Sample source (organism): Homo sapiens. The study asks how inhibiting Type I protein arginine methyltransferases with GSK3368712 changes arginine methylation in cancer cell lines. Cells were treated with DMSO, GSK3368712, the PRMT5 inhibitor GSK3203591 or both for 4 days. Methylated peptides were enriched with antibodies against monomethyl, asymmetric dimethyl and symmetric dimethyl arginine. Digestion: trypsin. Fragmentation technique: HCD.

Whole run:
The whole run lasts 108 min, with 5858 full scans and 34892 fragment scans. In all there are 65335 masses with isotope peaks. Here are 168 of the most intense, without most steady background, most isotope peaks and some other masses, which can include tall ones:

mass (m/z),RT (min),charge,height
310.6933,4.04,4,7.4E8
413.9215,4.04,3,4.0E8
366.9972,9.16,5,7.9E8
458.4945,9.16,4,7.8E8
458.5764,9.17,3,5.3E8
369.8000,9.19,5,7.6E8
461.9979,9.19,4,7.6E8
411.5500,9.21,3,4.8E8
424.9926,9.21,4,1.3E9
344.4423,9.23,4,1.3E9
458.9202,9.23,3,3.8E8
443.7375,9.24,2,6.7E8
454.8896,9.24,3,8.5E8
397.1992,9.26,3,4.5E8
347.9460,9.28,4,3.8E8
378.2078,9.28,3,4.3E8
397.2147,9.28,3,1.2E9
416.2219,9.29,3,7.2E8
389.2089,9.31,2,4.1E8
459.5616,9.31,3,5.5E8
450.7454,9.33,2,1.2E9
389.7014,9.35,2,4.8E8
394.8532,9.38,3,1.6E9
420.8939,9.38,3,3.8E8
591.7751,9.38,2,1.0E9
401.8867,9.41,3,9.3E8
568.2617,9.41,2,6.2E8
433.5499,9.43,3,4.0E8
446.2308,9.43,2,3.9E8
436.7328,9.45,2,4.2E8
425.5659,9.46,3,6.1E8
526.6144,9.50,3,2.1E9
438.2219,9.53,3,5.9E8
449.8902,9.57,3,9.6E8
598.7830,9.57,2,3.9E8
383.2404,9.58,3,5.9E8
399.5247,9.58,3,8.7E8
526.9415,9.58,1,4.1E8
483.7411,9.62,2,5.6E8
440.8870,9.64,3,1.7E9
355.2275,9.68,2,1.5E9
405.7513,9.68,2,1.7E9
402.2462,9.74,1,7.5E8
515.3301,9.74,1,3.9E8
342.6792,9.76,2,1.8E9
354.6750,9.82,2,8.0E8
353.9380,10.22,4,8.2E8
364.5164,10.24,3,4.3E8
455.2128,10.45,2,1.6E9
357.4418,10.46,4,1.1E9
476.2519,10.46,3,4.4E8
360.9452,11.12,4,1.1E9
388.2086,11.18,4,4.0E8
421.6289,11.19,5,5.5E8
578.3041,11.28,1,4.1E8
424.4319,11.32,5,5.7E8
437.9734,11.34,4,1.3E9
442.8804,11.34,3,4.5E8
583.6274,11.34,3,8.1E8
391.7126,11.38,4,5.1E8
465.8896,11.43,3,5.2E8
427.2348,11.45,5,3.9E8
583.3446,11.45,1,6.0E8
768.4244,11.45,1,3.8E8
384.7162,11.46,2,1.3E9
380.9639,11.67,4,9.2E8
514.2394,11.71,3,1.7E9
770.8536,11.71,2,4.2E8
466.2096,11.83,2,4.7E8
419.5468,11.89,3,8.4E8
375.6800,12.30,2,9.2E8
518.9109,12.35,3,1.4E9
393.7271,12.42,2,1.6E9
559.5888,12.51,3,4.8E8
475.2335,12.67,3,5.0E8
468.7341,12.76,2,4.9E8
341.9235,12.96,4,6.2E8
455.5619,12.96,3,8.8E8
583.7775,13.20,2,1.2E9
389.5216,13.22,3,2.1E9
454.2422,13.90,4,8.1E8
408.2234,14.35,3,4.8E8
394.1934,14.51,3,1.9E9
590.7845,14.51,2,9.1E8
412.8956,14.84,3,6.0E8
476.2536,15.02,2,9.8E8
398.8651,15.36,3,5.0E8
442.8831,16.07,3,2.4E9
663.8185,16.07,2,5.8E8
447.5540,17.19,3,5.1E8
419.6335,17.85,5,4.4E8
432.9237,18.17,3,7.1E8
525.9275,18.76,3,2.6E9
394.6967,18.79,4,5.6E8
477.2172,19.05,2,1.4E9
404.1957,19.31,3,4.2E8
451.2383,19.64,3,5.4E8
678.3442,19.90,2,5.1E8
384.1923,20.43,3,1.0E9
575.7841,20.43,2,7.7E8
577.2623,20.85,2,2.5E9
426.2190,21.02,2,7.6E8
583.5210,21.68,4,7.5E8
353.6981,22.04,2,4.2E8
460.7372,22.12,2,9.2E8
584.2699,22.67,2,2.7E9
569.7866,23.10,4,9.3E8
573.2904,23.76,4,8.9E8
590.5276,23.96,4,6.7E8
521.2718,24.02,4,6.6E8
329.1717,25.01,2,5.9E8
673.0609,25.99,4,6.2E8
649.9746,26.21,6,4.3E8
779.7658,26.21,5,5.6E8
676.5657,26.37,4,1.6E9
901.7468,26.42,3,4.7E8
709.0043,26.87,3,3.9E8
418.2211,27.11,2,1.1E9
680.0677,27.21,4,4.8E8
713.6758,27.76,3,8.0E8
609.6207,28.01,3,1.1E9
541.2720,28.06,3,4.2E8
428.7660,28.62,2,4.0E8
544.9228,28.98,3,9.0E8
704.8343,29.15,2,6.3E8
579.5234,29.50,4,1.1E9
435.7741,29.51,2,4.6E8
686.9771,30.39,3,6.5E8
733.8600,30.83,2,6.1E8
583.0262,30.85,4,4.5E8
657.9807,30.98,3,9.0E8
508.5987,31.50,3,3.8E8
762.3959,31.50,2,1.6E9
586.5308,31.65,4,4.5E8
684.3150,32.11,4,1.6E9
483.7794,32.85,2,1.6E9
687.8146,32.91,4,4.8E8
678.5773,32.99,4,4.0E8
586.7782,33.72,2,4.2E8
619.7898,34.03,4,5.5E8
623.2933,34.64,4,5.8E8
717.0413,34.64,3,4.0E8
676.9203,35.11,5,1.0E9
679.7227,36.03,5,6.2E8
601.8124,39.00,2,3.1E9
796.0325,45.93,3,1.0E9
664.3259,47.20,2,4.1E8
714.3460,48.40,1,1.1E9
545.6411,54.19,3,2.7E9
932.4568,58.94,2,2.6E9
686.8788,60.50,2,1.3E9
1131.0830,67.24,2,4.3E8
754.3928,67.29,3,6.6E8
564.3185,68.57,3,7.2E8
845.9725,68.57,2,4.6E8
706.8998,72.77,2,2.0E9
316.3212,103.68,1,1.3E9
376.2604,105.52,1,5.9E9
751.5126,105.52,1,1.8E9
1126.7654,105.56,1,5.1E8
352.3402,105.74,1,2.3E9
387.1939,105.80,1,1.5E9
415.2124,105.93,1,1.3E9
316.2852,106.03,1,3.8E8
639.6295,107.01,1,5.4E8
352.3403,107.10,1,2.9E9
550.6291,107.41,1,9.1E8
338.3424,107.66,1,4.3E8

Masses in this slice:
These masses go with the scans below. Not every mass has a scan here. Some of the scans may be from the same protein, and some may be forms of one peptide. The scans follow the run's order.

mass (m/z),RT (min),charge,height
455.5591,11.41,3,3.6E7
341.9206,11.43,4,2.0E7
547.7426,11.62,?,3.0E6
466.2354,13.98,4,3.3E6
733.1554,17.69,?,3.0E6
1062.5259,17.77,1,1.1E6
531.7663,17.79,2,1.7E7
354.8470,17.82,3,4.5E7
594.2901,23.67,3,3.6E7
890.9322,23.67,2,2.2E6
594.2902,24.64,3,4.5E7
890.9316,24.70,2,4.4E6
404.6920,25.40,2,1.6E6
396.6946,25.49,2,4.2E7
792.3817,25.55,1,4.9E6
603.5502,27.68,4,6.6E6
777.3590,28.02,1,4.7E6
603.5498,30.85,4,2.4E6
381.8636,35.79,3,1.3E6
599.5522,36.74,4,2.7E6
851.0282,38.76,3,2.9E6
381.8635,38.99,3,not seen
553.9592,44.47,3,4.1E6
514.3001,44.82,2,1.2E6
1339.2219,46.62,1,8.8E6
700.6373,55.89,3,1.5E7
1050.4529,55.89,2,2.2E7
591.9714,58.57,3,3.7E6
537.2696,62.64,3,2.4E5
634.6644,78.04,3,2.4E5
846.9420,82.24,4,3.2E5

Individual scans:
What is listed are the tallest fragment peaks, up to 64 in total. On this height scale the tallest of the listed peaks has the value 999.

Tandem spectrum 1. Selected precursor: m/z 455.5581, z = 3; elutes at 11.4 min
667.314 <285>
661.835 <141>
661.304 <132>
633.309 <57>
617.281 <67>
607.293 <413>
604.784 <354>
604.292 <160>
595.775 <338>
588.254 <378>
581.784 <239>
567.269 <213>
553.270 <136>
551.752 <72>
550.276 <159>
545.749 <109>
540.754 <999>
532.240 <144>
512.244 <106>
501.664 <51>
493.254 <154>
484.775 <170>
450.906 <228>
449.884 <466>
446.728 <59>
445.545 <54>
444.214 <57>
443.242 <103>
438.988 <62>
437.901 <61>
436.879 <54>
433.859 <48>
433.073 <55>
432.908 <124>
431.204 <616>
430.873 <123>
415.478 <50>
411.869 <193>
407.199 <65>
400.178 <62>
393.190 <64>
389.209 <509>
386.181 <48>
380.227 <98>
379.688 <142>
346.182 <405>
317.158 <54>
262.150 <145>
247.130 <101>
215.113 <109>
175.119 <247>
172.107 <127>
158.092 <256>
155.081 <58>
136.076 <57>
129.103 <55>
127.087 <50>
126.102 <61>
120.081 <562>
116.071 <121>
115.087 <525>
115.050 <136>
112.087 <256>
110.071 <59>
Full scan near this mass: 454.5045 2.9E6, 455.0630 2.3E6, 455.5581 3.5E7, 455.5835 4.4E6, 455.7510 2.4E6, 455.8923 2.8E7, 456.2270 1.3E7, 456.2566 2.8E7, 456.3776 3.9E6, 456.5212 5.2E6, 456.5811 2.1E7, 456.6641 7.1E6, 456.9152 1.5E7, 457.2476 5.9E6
First choice: GGR(me)GMDR(me)GGFGGGR [0.85]
From: RNA-binding protein EWS (EWSR1, Q01844)
Fragment matches: 112.087 immonium R-NH3, 115.050 b2, 120.081 immonium F, 158.092 y1-NH3, 175.119 y1, 215.113 y2-NH3, 247.130 y5++, 346.182 y4, 379.688 b7++, 389.209 y8++, 446.728 y9++, 449.884 precursor-NH3+++, 493.254 y5, 512.244 y10++, 532.240 y11-NH3++, 540.754 y11++, 550.276 y6, 567.269 b12++, 588.254 b6, 595.775 b13++, 607.293 y7

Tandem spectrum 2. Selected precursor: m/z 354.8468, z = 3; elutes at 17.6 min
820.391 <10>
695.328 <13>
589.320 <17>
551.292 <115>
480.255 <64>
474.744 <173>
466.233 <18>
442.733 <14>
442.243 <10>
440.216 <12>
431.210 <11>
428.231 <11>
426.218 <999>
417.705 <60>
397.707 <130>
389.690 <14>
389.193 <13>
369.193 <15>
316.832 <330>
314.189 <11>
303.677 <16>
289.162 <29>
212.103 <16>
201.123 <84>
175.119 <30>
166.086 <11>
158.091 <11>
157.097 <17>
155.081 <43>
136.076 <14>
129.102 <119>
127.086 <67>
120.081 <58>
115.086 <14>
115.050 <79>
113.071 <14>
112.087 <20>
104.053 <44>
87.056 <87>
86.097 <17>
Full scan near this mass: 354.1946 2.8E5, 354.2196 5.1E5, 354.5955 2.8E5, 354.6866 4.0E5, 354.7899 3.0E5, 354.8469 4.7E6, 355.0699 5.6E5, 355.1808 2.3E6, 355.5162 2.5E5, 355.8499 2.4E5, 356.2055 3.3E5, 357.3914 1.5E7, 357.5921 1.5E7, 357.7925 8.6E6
First choice: GGPGGMFR(me)GGR [0.99]
From: RNA-binding protein EWS (EWSR1, Q01844)
Fragment matches: 87.056 a2, 104.053 immonium M, 112.087 immonium R-NH3, 115.050 b2, 120.081 immonium F, 127.086 int. GP-CO, 155.081 int. GP, 158.091 y1-NH3, 175.119 y1, 212.103 b3, 289.162 y3, 303.677 y5++, 316.832 y9+++, 369.193 y6++, 389.193 y7-NH3++, 397.707 y7++, 417.705 y8-NH3++, 426.218 y8++, 466.233 y9-NH3++, 474.744 y9++, 589.320 y5-NH3

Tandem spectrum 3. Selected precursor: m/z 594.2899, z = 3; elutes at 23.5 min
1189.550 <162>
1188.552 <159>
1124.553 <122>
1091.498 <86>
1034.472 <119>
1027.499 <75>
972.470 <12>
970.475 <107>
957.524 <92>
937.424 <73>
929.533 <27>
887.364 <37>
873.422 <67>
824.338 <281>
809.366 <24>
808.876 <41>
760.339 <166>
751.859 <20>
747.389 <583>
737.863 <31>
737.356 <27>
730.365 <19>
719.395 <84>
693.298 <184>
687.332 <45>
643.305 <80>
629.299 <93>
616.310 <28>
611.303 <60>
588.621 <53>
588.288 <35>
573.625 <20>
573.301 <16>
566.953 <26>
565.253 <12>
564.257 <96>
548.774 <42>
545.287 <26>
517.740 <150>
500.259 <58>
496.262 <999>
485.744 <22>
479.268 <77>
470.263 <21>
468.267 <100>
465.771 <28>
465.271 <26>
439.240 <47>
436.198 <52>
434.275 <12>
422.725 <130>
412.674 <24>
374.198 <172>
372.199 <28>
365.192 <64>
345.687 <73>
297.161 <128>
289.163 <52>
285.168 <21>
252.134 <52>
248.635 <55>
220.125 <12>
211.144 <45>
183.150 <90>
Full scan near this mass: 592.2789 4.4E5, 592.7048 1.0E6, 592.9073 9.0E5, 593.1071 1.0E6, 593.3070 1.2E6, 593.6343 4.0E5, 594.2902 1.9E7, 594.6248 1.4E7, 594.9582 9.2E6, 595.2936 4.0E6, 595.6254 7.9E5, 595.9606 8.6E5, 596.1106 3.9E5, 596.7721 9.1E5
First choice: R(me)GGPGGPPGPLMEQM(ox)GGR [0.99]
From: RNA-binding protein EWS (EWSR1, Q01844)
Fragment matches: 183.150 int. PL-CO, 211.144 int. PL, 220.125 b5++, 248.635 b6++, 252.134 int. GPP, 285.168 b3, 289.163 y3, 297.161 b7++, 345.687 b8++, 365.192 b4-NH3, 372.199 y4-CH4SO, 374.198 b9++, 412.674 y7++, 422.725 b10++, 436.198 y4, 439.240 b5, 468.267 a6, 470.263 b11-H2O++, 479.268 b11++, 485.744 y9-CH4SO++, 496.262 b6, 500.259 y5-CH4SO, 517.740 y9++, 564.257 y5, 588.288 precursor-H2O+++, 588.621 precursor-NH3+++, 611.303 y12-CH4SO++, 629.299 y6-CH4SO, 643.305 y12++, 693.298 y6, 719.395 a9, 730.365 b9-NH3, 747.389 b9, 760.339 y7-CH4SO, 824.338 y7, 873.422 y8-CH4SO, 929.533 a11, 937.424 y8, 957.524 b11, 970.475 y9-CH4SO, 1027.499 y10-CH4SO, 1034.472 y9, 1091.498 y10, 1124.553 y11-CH4SO, 1188.552 y11, 1189.550 y11 isotope

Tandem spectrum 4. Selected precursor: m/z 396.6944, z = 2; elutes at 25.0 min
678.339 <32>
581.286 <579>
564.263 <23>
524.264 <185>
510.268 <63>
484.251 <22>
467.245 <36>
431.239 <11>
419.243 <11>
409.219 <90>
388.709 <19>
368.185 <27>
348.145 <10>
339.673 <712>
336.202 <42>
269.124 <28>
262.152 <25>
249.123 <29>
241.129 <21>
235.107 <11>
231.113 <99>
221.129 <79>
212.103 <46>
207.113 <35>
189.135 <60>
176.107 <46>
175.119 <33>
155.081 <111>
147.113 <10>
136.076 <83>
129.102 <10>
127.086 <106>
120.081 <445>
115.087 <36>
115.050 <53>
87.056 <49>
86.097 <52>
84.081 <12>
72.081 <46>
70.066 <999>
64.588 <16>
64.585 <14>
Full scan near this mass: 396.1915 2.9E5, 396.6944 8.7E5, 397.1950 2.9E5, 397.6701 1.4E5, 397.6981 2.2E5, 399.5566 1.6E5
Relative to scan 2, the neutral mass is about 270.14 Da lighter. Recurring here: that scan's b2 and b3. Moved by the same mass, divided by the ion's charge: scan 2's y9++ to 339.673 (y6++ here).
First choice: GGPGGMFR(me) [0.99]
From: RNA-binding protein EWS (EWSR1, Q01844)
Fragment matches: 70.066 immonium P, 87.056 a2, 115.050 b2, 120.081 immonium F, 127.086 int. GP-CO, 155.081 int. GP, 189.135 y1, 212.103 b3, 241.129 a4, 269.124 b4, 336.202 y2, 339.673 y6++, 368.185 y7++, 467.245 y3, 524.264 y4, 564.263 y5-NH3, 581.286 y5, 678.339 y6

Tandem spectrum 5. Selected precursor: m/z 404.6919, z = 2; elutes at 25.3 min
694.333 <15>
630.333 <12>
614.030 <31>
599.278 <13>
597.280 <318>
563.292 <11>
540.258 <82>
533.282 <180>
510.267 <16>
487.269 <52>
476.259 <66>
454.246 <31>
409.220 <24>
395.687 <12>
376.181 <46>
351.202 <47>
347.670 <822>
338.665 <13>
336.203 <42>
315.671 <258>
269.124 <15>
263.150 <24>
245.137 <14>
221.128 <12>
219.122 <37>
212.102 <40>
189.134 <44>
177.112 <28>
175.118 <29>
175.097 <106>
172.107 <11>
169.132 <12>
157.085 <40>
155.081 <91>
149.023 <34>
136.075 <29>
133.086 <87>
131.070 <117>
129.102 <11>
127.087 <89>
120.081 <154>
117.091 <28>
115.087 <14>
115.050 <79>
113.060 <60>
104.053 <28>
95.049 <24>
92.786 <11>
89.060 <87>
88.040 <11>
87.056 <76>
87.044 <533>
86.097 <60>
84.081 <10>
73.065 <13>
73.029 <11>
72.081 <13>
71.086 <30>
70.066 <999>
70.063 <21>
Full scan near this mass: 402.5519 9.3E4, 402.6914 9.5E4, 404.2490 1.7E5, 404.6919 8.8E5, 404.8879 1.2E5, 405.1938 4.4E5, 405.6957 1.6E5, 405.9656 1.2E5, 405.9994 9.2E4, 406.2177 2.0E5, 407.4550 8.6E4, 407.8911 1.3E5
Compared with scan 4, this peptide measures about 16.00 Da heavier. Shared peaks include that scan's b2, b3, b4, y1 and y2. Shifted by that mass, divided by the ion's charge: scan 4's y4 to 540.258, y5 to 597.280, y6 to 694.333, y6++ to 347.670, y7++ to 376.181.
First choice: GGPGGM(ox)FR(me) [0.99]
From: RNA-binding protein EWS (EWSR1, Q01844)
Fragment matches: 70.066 immonium P, 87.056 a2, 104.053 immonium M, 115.050 b2, 120.081 immonium F, 127.087 int. GP-CO, 155.081 int. GP, 172.107 y1-NH3, 189.134 y1, 212.102 b3, 269.124 b4, 315.671 y6-CH4SO++, 336.203 y2, 347.670 y6++, 376.181 y7++, 395.687 precursor-H2O++, 476.259 y4-CH4SO, 533.282 y5-CH4SO, 540.258 y4, 597.280 y5, 630.333 y6-CH4SO, 694.333 y6

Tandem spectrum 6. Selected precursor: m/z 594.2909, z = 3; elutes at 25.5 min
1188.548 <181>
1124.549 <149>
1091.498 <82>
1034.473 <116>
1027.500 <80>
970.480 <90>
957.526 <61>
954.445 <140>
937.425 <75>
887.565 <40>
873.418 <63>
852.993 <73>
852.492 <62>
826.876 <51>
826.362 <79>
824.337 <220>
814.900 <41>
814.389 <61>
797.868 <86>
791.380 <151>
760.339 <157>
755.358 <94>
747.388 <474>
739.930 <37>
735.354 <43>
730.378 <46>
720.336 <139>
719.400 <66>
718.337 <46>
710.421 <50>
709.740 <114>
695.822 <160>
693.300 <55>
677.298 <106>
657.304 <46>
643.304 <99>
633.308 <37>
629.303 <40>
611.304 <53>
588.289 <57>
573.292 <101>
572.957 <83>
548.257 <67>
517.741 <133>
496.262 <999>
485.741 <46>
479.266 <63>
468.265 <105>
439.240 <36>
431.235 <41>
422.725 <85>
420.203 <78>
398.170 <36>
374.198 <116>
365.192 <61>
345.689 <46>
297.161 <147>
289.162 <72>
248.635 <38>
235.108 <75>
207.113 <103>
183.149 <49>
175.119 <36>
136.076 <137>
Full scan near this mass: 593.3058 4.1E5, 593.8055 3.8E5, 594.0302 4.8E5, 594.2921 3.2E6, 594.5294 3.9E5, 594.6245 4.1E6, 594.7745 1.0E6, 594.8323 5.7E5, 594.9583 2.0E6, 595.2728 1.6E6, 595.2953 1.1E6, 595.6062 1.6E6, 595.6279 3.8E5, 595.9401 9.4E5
Same precursor as scan 3, but 2 min later. A modification may sit on another residue here, which would move the fragments between the two sites. Recurring here: that scan's y3, y7, y8, y9, y9++, y10, y11 and y12++.
First choice: R(me)GGPGGPPGPLM(ox)EQMGGR [0.98]
From: RNA-binding protein EWS (EWSR1, Q01844)
Fragment matches: 175.119 y1, 248.635 b6++, 289.162 y3, 297.161 b7++, 345.689 b8++, 365.192 b4-NH3, 374.198 b9++, 420.203 y4, 422.725 b10++, 439.240 b5, 468.265 a6, 479.266 b11++, 485.741 y9-CH4SO++, 496.262 b6, 517.741 y9++, 548.257 y5, 572.957 precursor-CH4SO+++, 573.292 precursor-CH4SO+++ isotope, 588.289 precursor-H2O+++, 611.304 y12-CH4SO++, 643.304 y12++, 677.298 y6, 747.388 b9, 760.339 y7-CH4SO, 824.337 y7, 873.418 y8-CH4SO, 937.425 y8, 957.526 b11, 970.480 y9-CH4SO, 1027.500 y10-CH4SO, 1034.473 y9, 1091.498 y10, 1124.549 y11-CH4SO, 1188.548 y11

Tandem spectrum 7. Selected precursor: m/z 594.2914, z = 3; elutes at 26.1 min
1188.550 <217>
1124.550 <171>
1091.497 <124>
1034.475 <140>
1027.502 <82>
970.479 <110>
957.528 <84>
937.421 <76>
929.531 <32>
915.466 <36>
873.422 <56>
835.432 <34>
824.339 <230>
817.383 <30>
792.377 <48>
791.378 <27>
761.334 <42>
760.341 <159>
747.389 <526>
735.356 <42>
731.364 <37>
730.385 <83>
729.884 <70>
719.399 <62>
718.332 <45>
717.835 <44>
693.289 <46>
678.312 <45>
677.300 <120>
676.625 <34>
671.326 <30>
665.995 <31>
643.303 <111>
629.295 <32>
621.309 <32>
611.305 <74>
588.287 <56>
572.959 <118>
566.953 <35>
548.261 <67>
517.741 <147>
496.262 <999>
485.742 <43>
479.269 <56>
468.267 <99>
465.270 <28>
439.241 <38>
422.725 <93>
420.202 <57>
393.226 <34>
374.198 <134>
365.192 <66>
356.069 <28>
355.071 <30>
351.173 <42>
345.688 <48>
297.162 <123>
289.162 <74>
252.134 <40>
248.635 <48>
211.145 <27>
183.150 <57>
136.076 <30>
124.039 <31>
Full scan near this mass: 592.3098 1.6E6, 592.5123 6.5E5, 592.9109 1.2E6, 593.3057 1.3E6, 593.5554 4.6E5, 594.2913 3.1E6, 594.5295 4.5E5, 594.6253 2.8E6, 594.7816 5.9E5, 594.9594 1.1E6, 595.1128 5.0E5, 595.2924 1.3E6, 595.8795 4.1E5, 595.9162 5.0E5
The same precursor as scan 6. The peaks in common include scan 6's y6, y7, y8, y9, y9++, y10, y11 and y12++.
First choice: R(me)GGPGGPPGPLM(ox)EQMGGR [0.99]
From: RNA-binding protein EWS (EWSR1, Q01844)
Fragment matches: 183.150 int. PL-CO, 211.145 int. PL, 248.635 b6++, 252.134 int. GPP, 289.162 y3, 297.162 b7++, 345.688 b8++, 365.192 b4-NH3, 374.198 b9++, 420.202 y4, 422.725 b10++, 439.241 b5, 468.267 a6, 479.269 b11++, 485.742 y9-CH4SO++, 496.262 b6, 517.741 y9++, 548.261 y5, 572.959 precursor-CH4SO+++, 588.287 precursor-H2O+++, 611.305 y12-CH4SO++, 643.303 y12++, 677.300 y6, 719.399 a9, 747.389 b9, 760.341 y7-CH4SO, 824.339 y7, 873.422 y8-CH4SO, 929.531 a11, 937.421 y8, 957.528 b11, 970.479 y9-CH4SO, 1027.502 y10-CH4SO, 1034.475 y9, 1091.497 y10, 1124.550 y11-CH4SO, 1188.550 y11

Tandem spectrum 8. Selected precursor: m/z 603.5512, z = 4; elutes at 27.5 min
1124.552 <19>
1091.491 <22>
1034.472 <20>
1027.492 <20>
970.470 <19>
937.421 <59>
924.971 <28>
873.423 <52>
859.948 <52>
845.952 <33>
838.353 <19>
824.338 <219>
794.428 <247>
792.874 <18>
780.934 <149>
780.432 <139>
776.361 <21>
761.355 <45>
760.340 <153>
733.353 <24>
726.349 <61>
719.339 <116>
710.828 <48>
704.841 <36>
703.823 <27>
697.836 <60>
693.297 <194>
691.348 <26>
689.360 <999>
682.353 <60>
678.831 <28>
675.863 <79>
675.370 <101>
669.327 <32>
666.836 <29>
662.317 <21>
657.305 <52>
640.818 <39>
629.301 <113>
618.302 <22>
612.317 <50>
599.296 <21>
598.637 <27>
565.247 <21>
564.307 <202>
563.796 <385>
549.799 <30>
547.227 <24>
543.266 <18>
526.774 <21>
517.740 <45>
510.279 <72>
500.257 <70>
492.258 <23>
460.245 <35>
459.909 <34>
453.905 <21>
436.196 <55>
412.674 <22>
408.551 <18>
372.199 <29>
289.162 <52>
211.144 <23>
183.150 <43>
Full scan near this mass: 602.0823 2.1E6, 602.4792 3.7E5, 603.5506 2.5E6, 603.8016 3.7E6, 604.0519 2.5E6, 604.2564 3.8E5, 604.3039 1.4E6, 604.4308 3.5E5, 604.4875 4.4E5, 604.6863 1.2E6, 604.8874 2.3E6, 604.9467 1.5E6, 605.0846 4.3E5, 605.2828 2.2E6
First choice: GGFGGGR(me2)R(me2)GGPGGPPGPLMEQM(ox)GGR [0.30]
From: RNA-binding protein EWS (EWSR1, Q01844), if the peptide is right
Fragment matches: 183.150 int. PL-CO, 211.144 int. PL, 289.162 y3, 372.199 y4-CH4SO, 408.551 b14+++, 412.674 y7++, 436.196 y4, 459.909 b16+++, 460.245 b16+++ isotope, 492.258 b17+++, 500.257 y5-CH4SO, 517.740 y9++, 526.774 b12-NH3++, 547.227 y5-NH3, 563.796 b13++, 599.296 precursor-NH3++++, 612.317 b14++, 629.301 y6-CH4SO, 689.360 b16++, 693.297 y6, 760.340 y7-CH4SO, 794.428 b18++, 824.338 y7, 859.948 b19++, 873.423 y8-CH4SO, 937.421 y8, 970.470 y9-CH4SO, 1027.492 y10-CH4SO, 1034.472 y9, 1091.491 y10, 1124.552 y11-CH4SO

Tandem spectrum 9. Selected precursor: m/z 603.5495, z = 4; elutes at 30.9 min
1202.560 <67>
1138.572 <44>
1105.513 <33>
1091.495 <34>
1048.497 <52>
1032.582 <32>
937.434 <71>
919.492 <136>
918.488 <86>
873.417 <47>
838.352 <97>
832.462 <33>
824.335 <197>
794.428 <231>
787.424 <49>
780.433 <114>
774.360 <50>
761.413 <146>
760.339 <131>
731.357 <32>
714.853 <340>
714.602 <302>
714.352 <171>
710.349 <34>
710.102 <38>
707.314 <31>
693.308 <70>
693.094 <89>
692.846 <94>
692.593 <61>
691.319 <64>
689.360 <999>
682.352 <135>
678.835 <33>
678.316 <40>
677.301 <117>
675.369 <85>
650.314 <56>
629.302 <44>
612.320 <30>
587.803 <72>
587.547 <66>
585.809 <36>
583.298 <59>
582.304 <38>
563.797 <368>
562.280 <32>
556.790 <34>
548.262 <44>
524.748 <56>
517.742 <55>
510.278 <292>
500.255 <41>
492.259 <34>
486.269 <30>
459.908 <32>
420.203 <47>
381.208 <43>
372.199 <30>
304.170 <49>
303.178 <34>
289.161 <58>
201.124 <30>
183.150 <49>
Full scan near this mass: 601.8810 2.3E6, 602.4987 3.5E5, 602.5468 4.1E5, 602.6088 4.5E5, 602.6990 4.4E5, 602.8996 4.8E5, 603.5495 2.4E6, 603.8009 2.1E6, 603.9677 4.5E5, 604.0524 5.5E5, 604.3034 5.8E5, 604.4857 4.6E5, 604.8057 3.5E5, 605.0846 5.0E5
First choice: GGFGGGR(me2)R(me2)GGPGGPPGPLM(ox)EQMGGR [0.30]
From: RNA-binding protein EWS (EWSR1, Q01844), if the peptide is right
Fragment matches: 289.161 y3, 420.203 y4, 459.908 b16+++, 492.259 b17+++, 517.742 y9++, 548.262 y5, 563.797 b13++, 587.547 precursor-CH4SO++++, 587.803 precursor-CH4SO++++ isotope, 612.320 b14++, 677.301 y6, 689.360 b16++, 691.319 y14-H2O++, 760.339 y7-CH4SO, 794.428 b18++, 824.335 y7, 1091.495 y10

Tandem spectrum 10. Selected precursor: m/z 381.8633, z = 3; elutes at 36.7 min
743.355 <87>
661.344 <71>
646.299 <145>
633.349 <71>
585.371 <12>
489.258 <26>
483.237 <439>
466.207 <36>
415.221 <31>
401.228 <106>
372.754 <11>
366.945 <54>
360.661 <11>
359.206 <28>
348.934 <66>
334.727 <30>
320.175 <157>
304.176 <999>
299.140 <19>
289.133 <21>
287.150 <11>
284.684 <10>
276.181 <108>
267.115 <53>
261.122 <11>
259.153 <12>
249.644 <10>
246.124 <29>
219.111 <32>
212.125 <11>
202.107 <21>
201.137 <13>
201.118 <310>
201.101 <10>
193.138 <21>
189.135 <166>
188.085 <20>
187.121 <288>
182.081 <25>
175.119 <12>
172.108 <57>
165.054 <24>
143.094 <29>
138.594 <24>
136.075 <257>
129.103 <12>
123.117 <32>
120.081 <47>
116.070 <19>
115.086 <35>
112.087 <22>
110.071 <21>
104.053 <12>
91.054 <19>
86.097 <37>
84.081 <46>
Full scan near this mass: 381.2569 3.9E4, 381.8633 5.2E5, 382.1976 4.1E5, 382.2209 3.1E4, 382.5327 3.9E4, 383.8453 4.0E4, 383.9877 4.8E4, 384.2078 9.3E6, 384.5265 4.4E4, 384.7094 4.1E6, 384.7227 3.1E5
First choice: RFPPYYMR(me) [0.99]
From: Y-box-binding protein 1 (YBX1, P67809)
Fragment matches: 104.053 immonium M, 112.087 immonium R-NH3, 120.081 immonium F, 136.075 immonium Y, 172.108 y1-NH3, 189.135 y1, 201.118 b3++, 249.644 b4++, 261.122 int. PY, 276.181 a2, 287.150 b2-NH3, 304.176 b2, 320.175 y2, 401.228 b3, 466.207 y3-NH3, 483.237 y3, 633.349 a5, 646.299 y4, 661.344 b5, 743.355 y5

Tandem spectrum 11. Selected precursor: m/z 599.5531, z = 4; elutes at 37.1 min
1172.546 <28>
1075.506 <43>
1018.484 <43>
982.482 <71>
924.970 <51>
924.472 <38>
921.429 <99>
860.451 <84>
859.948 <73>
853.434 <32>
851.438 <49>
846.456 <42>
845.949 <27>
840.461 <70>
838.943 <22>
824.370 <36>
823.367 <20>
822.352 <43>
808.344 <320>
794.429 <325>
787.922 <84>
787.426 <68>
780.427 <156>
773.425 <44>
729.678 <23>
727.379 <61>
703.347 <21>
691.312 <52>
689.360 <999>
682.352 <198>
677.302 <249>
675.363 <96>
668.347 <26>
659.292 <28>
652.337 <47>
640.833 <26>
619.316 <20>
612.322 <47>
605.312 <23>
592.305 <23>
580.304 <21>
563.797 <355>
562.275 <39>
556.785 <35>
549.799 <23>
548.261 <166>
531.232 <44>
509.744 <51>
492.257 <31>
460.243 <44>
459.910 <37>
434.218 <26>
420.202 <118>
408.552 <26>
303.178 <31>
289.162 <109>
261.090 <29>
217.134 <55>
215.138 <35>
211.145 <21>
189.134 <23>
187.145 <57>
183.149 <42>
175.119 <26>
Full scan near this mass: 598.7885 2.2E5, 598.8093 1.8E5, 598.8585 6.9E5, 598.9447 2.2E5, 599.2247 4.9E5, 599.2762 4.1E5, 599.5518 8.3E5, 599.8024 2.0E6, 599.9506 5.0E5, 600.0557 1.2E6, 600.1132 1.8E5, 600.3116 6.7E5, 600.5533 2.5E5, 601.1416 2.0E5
First choice: GGFGGGR(me2)R(me2)GGPGGPPGPLMEQMGGR [0.35]
From: RNA-binding protein EWS (EWSR1, Q01844), if the peptide is right
Fragment matches: 175.119 y1, 183.149 int. PL-CO, 211.145 int. PL, 261.090 int. ME, 289.162 y3, 408.552 b14+++, 420.202 y4, 459.910 b16+++, 460.243 b16+++ isotope, 492.257 b17+++, 509.744 y9++, 531.232 y5-NH3, 548.261 y5, 563.797 b13++, 612.322 b14++, 652.337 b15-NH3++, 659.292 y6-H2O, 677.302 y6, 689.360 b16++, 794.429 b18++, 808.344 y7, 840.461 b9-H2O, 851.438 b19-NH3++, 859.948 b19++, 860.451 b19++ isotope, 921.429 y8, 924.472 b20++, 924.970 b20++ isotope, 1018.484 y9, 1075.506 y10, 1172.546 y11

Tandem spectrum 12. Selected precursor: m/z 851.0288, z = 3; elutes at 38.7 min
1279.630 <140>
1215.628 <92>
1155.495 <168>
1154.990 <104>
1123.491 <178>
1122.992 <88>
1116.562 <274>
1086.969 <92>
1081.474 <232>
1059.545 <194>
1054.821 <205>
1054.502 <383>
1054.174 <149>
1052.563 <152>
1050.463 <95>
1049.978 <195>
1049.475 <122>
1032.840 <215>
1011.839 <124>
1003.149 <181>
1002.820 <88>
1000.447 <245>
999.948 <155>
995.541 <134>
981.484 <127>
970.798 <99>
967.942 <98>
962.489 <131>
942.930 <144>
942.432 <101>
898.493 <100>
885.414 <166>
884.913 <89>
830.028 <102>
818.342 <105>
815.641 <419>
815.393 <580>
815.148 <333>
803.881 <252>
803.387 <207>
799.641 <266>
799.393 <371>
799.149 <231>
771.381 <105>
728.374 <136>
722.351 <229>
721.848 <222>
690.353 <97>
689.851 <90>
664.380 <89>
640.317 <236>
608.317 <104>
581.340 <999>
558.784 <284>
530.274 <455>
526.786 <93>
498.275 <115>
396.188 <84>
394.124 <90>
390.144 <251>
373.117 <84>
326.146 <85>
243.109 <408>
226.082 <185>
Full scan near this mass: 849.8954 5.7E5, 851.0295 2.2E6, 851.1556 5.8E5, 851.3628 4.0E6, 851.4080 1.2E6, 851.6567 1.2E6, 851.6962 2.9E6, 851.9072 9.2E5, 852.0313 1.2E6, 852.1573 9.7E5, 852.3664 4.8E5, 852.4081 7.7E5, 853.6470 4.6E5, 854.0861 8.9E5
First choice: NQM(ox)YDDYYYYGPPHM(ox)PPPTR(me) [0.99]
From: Heterogeneous nuclear ribonucleoprotein Q (SYNCRIP, O60506)
Fragment matches: 226.082 b2-NH3, 243.109 b2, 326.146 b3-CH4SO, 373.117 b3-NH3, 390.144 b3, 394.124 int. YDD, 498.275 y9-CH4SO++, 526.786 y10-CH4SO++, 530.274 y9++, 558.784 y10++, 581.340 y5, 608.317 y11-CH4SO++, 640.317 y11++, 664.380 y6-CH4SO, 689.851 y12-CH4SO++, 690.353 y12-CH4SO++ isotope, 721.848 y12++, 722.351 y12++ isotope, 728.374 y6, 771.381 y13-CH4SO++, 803.387 y13++, 803.881 y13++ isotope, 884.913 y14++, 885.414 y14++ isotope, 898.493 y8-CH4SO, 942.432 y15++, 942.930 y15++ isotope, 962.489 y8, 967.942 y16-CH4SO++, 995.541 y9-CH4SO, 999.948 y16++, 1000.447 y16++ isotope, 1049.475 y17-CH4SO++, 1049.978 y17-CH4SO++ isotope, 1052.563 y10-CH4SO, 1059.545 y9, 1081.474 y17++, 1116.562 y10, 1122.992 y18-CH4SO++, 1123.491 y18-CH4SO++ isotope, 1154.990 y18++, 1155.495 y18++ isotope, 1215.628 y11-CH4SO, 1279.630 y11

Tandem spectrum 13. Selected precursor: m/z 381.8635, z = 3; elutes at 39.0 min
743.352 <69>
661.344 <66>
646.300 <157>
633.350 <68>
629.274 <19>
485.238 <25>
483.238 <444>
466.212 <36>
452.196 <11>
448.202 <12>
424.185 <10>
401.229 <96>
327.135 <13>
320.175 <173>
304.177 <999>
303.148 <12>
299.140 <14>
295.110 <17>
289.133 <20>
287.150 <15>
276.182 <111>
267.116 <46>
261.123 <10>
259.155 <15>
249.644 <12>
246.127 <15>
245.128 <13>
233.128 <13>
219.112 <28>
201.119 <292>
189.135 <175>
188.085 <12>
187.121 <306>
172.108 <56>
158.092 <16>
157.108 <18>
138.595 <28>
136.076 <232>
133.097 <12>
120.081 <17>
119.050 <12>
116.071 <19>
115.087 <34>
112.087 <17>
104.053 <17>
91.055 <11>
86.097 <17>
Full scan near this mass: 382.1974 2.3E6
Same precursor as scan 10, but 2 min later. Recurring here: scan 10's b3++, b4++, b5, y1, y2, y3, y4 and y5.
First choice: RFPPYYMR(me) [0.99]
From: Y-box-binding protein 1 (YBX1, P67809)
Fragment matches: 104.053 immonium M, 112.087 immonium R-NH3, 120.081 immonium F, 136.076 immonium Y, 172.108 y1-NH3, 189.135 y1, 201.119 b3++, 233.128 int. PY-CO, 245.128 int. FP, 249.644 b4++, 261.123 int. PY, 267.116 int. YM-CO, 276.182 a2, 287.150 b2-NH3, 295.110 int. YM, 299.140 int. YY-CO, 303.148 y2-NH3, 304.177 b2, 320.175 y2, 327.135 int. YY, 401.229 b3, 424.185 int. PYY, 466.212 y3-NH3, 483.238 y3, 629.274 y4-NH3, 633.350 a5, 646.300 y4, 661.344 b5, 743.352 y5

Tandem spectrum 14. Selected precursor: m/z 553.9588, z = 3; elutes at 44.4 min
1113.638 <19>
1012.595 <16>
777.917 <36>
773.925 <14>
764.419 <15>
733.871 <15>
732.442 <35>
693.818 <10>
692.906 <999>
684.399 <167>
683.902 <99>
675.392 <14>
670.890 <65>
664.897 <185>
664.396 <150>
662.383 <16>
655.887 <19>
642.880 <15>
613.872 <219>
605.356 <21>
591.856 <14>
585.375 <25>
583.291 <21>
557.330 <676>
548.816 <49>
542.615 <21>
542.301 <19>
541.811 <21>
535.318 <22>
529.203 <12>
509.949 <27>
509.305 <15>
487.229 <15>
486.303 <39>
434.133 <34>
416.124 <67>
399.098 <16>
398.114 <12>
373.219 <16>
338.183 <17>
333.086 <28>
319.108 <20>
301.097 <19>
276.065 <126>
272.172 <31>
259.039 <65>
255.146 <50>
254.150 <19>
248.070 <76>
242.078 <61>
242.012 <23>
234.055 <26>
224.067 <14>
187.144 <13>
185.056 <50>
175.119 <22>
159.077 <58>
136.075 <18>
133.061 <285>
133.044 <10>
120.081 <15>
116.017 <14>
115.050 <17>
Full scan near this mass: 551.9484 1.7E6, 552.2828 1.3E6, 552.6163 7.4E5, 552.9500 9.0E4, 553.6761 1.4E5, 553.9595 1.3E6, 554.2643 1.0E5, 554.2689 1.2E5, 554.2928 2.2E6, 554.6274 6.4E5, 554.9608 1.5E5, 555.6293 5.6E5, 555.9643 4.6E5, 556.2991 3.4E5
First choice: DC(cam)GTLPNR(me)FVITPR [0.99]
From: Nuclear envelope pore membrane protein POM 121 (POM121, Q96HA1)
Fragment matches: 120.081 immonium F, 133.044 immonium C(cam), 159.077 int. GT, 175.119 y1, 248.070 a2, 255.146 y2-NH3, 272.172 y2, 276.065 b2, 301.097 int. C(cam)GT-H2O, 319.108 int. C(cam)GT, 333.086 b3, 373.219 y3, 416.124 b4-H2O, 434.133 b4, 486.303 y4, 529.203 b5-H2O, 548.816 y9-NH3++, 557.330 y9++, 585.375 y5, 605.356 y10-NH3++, 613.872 y10++, 655.887 y11-NH3++, 664.396 y11++, 664.897 y11++ isotope, 683.902 y12-H2O++, 684.399 y12-NH3++, 692.906 y12++, 732.442 y6

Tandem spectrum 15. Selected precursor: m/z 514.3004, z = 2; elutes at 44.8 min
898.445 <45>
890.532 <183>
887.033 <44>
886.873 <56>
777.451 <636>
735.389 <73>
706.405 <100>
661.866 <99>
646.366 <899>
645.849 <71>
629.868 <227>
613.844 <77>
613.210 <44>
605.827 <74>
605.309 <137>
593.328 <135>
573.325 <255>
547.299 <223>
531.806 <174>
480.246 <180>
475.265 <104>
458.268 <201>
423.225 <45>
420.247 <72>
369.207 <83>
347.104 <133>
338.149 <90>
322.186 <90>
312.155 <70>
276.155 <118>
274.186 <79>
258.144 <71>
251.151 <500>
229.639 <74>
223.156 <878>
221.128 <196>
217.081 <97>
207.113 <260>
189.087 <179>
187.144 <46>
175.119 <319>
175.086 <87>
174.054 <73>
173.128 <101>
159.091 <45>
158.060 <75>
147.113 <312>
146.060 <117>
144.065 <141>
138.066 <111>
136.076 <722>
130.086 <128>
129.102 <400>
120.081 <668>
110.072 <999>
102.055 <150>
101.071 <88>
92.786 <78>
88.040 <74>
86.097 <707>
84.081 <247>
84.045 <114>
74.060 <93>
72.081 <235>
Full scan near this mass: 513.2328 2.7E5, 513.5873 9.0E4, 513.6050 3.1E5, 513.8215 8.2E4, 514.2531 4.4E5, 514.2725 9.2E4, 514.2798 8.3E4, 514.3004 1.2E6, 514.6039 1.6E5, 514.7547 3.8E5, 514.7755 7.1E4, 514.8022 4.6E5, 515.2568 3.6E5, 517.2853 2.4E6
First choice: HIALLGFEK [0.99]
From: Neutrophil cytosol factor 1 (NCF1, P14598) (or a close relative)
Fragment matches: 84.045 immonium E-H2O, 84.081 immonium K-NH3, 86.097 immonium L/I, 102.055 immonium E, 110.072 immonium H, 120.081 immonium F, 129.102 y1-H2O, 130.086 y1-NH3, 147.113 y1, 223.156 a2, 251.151 b2, 258.144 y2-H2O, 276.155 y2, 322.186 b3, 423.225 y3, 480.246 y4, 593.328 y5, 706.405 y6, 777.451 y7, 890.532 y8

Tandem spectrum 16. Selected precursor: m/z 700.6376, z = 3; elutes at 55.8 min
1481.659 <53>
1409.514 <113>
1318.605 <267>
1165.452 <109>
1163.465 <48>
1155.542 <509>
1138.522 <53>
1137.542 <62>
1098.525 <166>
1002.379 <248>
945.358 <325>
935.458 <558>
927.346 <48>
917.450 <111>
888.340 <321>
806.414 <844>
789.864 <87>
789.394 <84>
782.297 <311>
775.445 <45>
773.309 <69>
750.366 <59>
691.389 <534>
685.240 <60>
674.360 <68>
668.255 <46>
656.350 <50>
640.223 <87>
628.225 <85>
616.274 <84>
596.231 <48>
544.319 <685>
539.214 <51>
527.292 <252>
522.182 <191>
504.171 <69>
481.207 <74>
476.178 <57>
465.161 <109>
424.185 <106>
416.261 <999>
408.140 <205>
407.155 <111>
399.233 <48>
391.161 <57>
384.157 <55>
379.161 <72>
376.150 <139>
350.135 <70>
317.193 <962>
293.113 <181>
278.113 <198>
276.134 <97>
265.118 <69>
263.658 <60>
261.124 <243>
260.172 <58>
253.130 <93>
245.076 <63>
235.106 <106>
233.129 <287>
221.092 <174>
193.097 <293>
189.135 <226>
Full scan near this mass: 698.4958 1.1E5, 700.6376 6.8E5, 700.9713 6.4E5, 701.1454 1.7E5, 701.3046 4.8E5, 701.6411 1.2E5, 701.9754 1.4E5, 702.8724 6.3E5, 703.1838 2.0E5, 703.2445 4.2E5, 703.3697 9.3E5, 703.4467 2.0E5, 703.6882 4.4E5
First choice: GGYEDPYYGYEDFQVGAR(me) [0.99]
From: Heterogeneous nuclear ribonucleoprotein Q (SYNCRIP, O60506)
Fragment matches: 189.135 y1, 193.097 int. GY-CO, 221.092 int. GY, 233.129 int. PY-CO, 245.076 int. ED, 260.172 y2, 261.124 int. PY, 265.118 int. YE-CO, 276.134 int. FQ, 278.113 b3, 293.113 int. YE, 317.193 y3, 350.135 int. GYE, 376.150 int. DPY, 379.161 a4, 384.157 int. YYG, 391.161 int. DFQ, 399.233 y4-NH3, 407.155 b4, 408.140 int. YED, 416.261 y4, 424.185 int. PYY, 465.161 int. GYED, 481.207 int. PYYG, 504.171 b5-H2O, 522.182 b5, 527.292 y5-NH3, 539.214 int. DPYY, 544.319 y5, 674.360 y6-NH3, 691.389 y6, 773.309 int. PYYGYE, 782.297 b7, 789.394 y7-NH3, 789.864 y13++, 806.414 y7, 917.450 y8-H2O, 927.346 b8-H2O, 935.458 y8, 945.358 b8, 1002.379 b9, 1098.525 y9, 1137.542 y10-H2O, 1138.522 y10-NH3, 1155.542 y10, 1165.452 b10, 1318.605 y11, 1409.514 b12, 1481.659 y12

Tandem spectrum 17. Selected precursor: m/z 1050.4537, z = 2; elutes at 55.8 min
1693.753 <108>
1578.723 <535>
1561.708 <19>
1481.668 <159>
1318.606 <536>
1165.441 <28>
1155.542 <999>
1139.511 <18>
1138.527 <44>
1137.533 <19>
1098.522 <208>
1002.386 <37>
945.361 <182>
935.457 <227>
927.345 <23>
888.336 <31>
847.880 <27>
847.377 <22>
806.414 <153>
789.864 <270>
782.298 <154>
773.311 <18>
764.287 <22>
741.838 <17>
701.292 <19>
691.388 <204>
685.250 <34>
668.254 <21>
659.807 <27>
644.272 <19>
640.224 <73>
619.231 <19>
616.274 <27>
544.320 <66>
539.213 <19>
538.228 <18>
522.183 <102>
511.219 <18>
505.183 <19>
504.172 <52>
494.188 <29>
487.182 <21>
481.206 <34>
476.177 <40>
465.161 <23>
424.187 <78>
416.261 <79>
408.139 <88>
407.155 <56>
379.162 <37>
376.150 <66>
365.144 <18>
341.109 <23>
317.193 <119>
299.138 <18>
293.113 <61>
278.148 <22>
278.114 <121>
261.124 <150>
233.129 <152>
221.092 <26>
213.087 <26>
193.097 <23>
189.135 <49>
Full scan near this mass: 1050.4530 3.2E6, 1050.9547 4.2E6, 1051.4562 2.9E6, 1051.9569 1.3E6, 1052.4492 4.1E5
The same neutral mass as scan 16, at another charge and at about the same time. Shared peaks include that scan's y6, y7, y8, y9, y10, y11, y12 and y13++.
First choice: GGYEDPYYGYEDFQVGAR(me) [0.99]
From: Heterogeneous nuclear ribonucleoprotein Q (SYNCRIP, O60506)
Fragment matches: 189.135 y1, 193.097 int. GY-CO, 213.087 int. DP, 221.092 int. GY, 233.129 int. PY-CO, 261.124 int. PY, 278.114 b3, 293.113 int. YE, 317.193 y3, 376.150 int. DPY, 379.162 a4, 407.155 b4, 408.139 int. YED, 416.261 y4, 424.187 int. PYY, 465.161 int. GYED, 481.206 int. PYYG, 494.188 a5, 504.172 b5-H2O, 522.183 b5, 539.213 int. DPYY, 544.320 y5, 619.231 b6, 644.272 int. PYYGY, 659.807 y11++, 691.388 y6, 764.287 b7-H2O, 773.311 int. PYYGYE, 782.298 b7, 789.864 y13++, 806.414 y7, 847.377 y14++, 847.880 y14++ isotope, 927.345 b8-H2O, 935.457 y8, 945.361 b8, 1002.386 b9, 1098.522 y9, 1137.533 y10-H2O, 1155.542 y10, 1165.441 b10, 1318.606 y11, 1481.668 y12, 1561.708 y13-NH3, 1578.723 y13, 1693.753 y14

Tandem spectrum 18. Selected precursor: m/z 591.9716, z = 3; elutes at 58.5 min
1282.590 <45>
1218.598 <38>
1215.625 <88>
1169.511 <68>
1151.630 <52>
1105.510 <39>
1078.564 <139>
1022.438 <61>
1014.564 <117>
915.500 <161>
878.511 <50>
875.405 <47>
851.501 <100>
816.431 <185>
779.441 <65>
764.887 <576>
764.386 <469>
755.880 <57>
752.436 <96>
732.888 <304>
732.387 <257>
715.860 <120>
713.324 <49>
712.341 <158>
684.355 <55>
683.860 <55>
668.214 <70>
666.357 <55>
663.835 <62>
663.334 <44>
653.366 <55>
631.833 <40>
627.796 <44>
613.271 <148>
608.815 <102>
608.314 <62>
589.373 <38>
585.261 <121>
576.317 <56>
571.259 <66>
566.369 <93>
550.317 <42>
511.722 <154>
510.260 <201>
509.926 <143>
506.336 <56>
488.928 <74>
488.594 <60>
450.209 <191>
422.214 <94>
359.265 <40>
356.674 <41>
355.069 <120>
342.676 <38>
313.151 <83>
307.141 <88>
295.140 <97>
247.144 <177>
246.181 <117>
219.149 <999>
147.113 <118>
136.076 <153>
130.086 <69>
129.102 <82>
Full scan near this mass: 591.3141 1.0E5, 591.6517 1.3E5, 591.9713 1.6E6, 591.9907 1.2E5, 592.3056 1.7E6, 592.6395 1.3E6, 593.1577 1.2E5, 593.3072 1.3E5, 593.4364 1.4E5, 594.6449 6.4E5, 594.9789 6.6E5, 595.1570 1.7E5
First choice: FVPSQHYVYM(ox)FLVK [0.99]
From: Neutrophil cytosol factor 1 (NCF1, P14598)
Fragment matches: 129.102 y1-H2O, 130.086 y1-NH3, 136.076 immonium Y, 147.113 y1, 219.149 a2, 246.181 y2, 247.144 b2, 295.140 int. PSQ-H2O, 313.151 int. PSQ, 359.265 y3, 450.209 int. PSQH, 506.336 y4, 509.926 y12+++, 510.260 y12+++ isotope, 571.259 int. YM(ox)FL, 576.317 y9-CH4SO++, 589.373 y5-CH4SO, 608.314 y9++, 613.271 int. PSQHY, 653.366 y5, 663.835 y10-NH3++, 683.860 y11-CH4SO++, 712.341 int. PSQHYV, 715.860 y11++, 732.387 y12-CH4SO++, 732.888 y12-CH4SO++ isotope, 752.436 y6-CH4SO, 764.386 y12++, 764.887 y12++ isotope, 816.431 y6, 851.501 y7-CH4SO, 915.500 y7, 1014.564 y8-CH4SO, 1078.564 y8, 1151.630 y9-CH4SO, 1215.625 y9

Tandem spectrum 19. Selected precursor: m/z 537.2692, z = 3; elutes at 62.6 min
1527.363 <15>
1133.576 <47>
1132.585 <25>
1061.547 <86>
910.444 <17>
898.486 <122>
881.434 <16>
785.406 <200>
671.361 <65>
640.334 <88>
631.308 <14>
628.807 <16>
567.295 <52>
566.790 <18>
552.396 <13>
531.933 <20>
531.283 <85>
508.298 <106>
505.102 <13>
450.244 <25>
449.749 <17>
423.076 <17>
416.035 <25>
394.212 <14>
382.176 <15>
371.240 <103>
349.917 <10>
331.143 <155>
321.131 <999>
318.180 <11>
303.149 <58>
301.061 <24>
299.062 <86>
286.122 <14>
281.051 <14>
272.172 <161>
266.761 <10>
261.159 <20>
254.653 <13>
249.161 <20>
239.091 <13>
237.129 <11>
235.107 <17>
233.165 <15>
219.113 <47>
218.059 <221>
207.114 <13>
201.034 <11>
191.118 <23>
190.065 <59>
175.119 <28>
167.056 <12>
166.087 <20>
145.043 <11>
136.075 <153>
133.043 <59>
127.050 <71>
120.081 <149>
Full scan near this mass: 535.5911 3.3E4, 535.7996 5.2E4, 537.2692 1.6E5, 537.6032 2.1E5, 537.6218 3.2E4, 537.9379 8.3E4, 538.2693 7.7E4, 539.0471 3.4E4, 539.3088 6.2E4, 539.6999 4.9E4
First choice: C(cam)GIFAYLNYHVPR [0.99]
From: Glutamine--fructose-6-phosphate aminotransferase [isomerizing] 1 (GFPT1, Q06210)
Fragment matches: 120.081 immonium F, 133.043 a1, 136.075 immonium Y, 175.119 y1, 190.065 a2, 191.118 int. FA-CO, 207.114 int. AY-CO, 218.059 b2, 219.113 int. FA, 233.165 int. IF-CO, 235.107 int. AY, 254.653 y4++, 261.159 int. IF, 272.172 y2, 303.149 a3, 318.180 int. GIF, 331.143 b3, 371.240 y3, 382.176 int. FAY, 449.749 y7++, 508.298 y4, 531.283 y8++, 640.334 y10++, 671.361 y5, 785.406 y6, 898.486 y7, 1061.547 y8, 1132.585 y9

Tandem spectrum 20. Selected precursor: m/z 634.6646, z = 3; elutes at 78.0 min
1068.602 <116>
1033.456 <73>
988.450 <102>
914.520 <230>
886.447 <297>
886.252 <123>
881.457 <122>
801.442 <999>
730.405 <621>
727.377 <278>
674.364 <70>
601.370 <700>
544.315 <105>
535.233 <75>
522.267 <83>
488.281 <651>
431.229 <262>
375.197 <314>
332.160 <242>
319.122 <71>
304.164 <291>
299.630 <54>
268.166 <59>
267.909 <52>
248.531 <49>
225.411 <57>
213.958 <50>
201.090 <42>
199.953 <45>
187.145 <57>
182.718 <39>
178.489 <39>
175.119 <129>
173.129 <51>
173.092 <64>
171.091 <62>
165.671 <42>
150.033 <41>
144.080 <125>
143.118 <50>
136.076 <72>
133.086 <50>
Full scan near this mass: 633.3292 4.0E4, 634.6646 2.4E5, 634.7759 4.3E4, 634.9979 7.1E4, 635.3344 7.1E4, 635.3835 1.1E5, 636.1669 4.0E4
First choice: unassigned

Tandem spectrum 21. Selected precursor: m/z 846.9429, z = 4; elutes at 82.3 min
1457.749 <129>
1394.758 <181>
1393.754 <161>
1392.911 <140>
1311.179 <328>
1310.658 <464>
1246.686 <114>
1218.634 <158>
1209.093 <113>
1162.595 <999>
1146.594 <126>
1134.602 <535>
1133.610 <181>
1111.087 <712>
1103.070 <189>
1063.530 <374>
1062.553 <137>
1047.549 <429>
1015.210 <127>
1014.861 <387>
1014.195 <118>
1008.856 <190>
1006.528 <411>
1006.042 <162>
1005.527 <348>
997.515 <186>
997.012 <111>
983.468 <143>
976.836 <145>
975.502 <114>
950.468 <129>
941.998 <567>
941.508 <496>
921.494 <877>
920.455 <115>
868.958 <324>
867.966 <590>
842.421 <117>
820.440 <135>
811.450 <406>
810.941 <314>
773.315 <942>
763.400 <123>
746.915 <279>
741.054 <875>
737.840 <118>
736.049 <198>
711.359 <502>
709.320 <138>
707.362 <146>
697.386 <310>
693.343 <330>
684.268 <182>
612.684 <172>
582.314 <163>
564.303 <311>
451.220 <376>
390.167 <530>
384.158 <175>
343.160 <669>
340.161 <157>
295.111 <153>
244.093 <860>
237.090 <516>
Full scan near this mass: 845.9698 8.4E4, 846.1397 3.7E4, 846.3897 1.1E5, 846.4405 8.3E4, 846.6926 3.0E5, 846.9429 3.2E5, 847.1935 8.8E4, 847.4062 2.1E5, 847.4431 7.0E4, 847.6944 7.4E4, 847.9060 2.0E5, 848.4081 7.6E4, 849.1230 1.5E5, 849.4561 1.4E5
First choice: NEVIGIHWGGVPNEFNGAVFINENVRNFLK with an M+1 precursor [0.85]
From: Glutamyl endopeptidase (sspA, P0C1U8, Staphylococcus aureus), a common contaminant
Fragment matches: 244.093 b2, 343.160 b3, 697.386 y11++, 746.915 y12++, 763.400 b7, 810.941 y14++, 811.450 y14++ isotope, 842.421 precursor-NH3++++, 867.966 y15++, 941.508 y16++, 976.836 y26+++, 997.012 y17-H2O++, 997.515 y17-NH3++, 1047.549 y28+++, 1063.530 b10, 1103.070 y19-NH3++, 1133.610 y9, 1134.602 a11, 1162.595 b11, 1246.686 y10, 1311.179 y23++, 1393.754 y11, 1394.758 y11 isotope

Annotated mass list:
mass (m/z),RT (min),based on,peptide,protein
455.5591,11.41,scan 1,GGR(me)GMDR(me)GGFGGGR,EWSR1
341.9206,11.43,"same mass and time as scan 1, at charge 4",GGR(me)GMDR(me)GGFGGGR,EWSR1
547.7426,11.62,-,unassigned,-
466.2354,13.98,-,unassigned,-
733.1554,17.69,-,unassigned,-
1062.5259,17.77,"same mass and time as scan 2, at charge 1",GGPGGMFR(me)GGR,EWSR1
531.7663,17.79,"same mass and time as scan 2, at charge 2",GGPGGMFR(me)GGR,EWSR1
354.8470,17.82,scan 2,GGPGGMFR(me)GGR,EWSR1
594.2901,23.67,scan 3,R(me)GGPGGPPGPLMEQM(ox)GGR,EWSR1
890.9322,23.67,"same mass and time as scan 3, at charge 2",R(me)GGPGGPPGPLMEQM(ox)GGR,EWSR1
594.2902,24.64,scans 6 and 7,R(me)GGPGGPPGPLM(ox)EQMGGR,EWSR1
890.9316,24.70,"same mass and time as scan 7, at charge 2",R(me)GGPGGPPGPLM(ox)EQMGGR,EWSR1
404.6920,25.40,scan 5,GGPGGM(ox)FR(me),EWSR1
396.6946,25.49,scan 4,GGPGGMFR(me),EWSR1
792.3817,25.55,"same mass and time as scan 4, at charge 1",GGPGGMFR(me),EWSR1
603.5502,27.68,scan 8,GGFGGGR(me2)R(me2)GGPGGPPGPLMEQM(ox)GGR (only a guess),"EWSR1, if the peptide is right"
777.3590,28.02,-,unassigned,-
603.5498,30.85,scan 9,GGFGGGR(me2)R(me2)GGPGGPPGPLM(ox)EQMGGR (only a guess),"EWSR1, if the peptide is right"
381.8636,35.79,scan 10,RFPPYYMR(me),YBX1
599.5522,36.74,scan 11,GGFGGGR(me2)R(me2)GGPGGPPGPLMEQMGGR (only a guess),"EWSR1, if the peptide is right"
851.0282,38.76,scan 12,NQM(ox)YDDYYYYGPPHM(ox)PPPTR(me),SYNCRIP
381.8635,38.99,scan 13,RFPPYYMR(me),YBX1
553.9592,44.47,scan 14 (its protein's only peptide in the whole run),DC(cam)GTLPNR(me)FVITPR,POM121 (rests on one peptide)
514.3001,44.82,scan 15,HIALLGFEK,NCF1 (or a close relative)
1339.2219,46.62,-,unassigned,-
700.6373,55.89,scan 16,GGYEDPYYGYEDFQVGAR(me),SYNCRIP
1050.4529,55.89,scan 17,GGYEDPYYGYEDFQVGAR(me),SYNCRIP
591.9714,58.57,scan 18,FVPSQHYVYM(ox)FLVK,NCF1
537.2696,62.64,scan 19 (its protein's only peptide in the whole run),C(cam)GIFAYLNYHVPR,GFPT1 (rests on one peptide)
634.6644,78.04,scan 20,unassigned,-
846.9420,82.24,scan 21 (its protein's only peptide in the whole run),NEVIGIHWGGVPNEFNGAVFINENVRNFLK with an M+1 precursor,"sspA of Staphylococcus aureus, a contaminant (rests on one peptide)"

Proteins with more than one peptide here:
- Scans 1, 2, 3, 4, 5, 6 and 7: 4 peptides of RNA-binding protein EWS (EWSR1, Q01844). These scans cover residues 582-592 and 601-632 of its 656 residues. Scans 8, 9 and 11 may belong here too.
- Scans 12, 16 and 17: 2 peptides of Heterogeneous nuclear ribonucleoprotein Q (SYNCRIP, O60506). These scans cover residues 425-444 and 479-496 of its 623 residues.
- Scans 15 and 18: 2 peptides of Neutrophil cytosol factor 1 (NCF1, P14598). These scans cover residues 8-16 and 18-31 of its 390 residues. 1 of the peptides could also come from a close relative.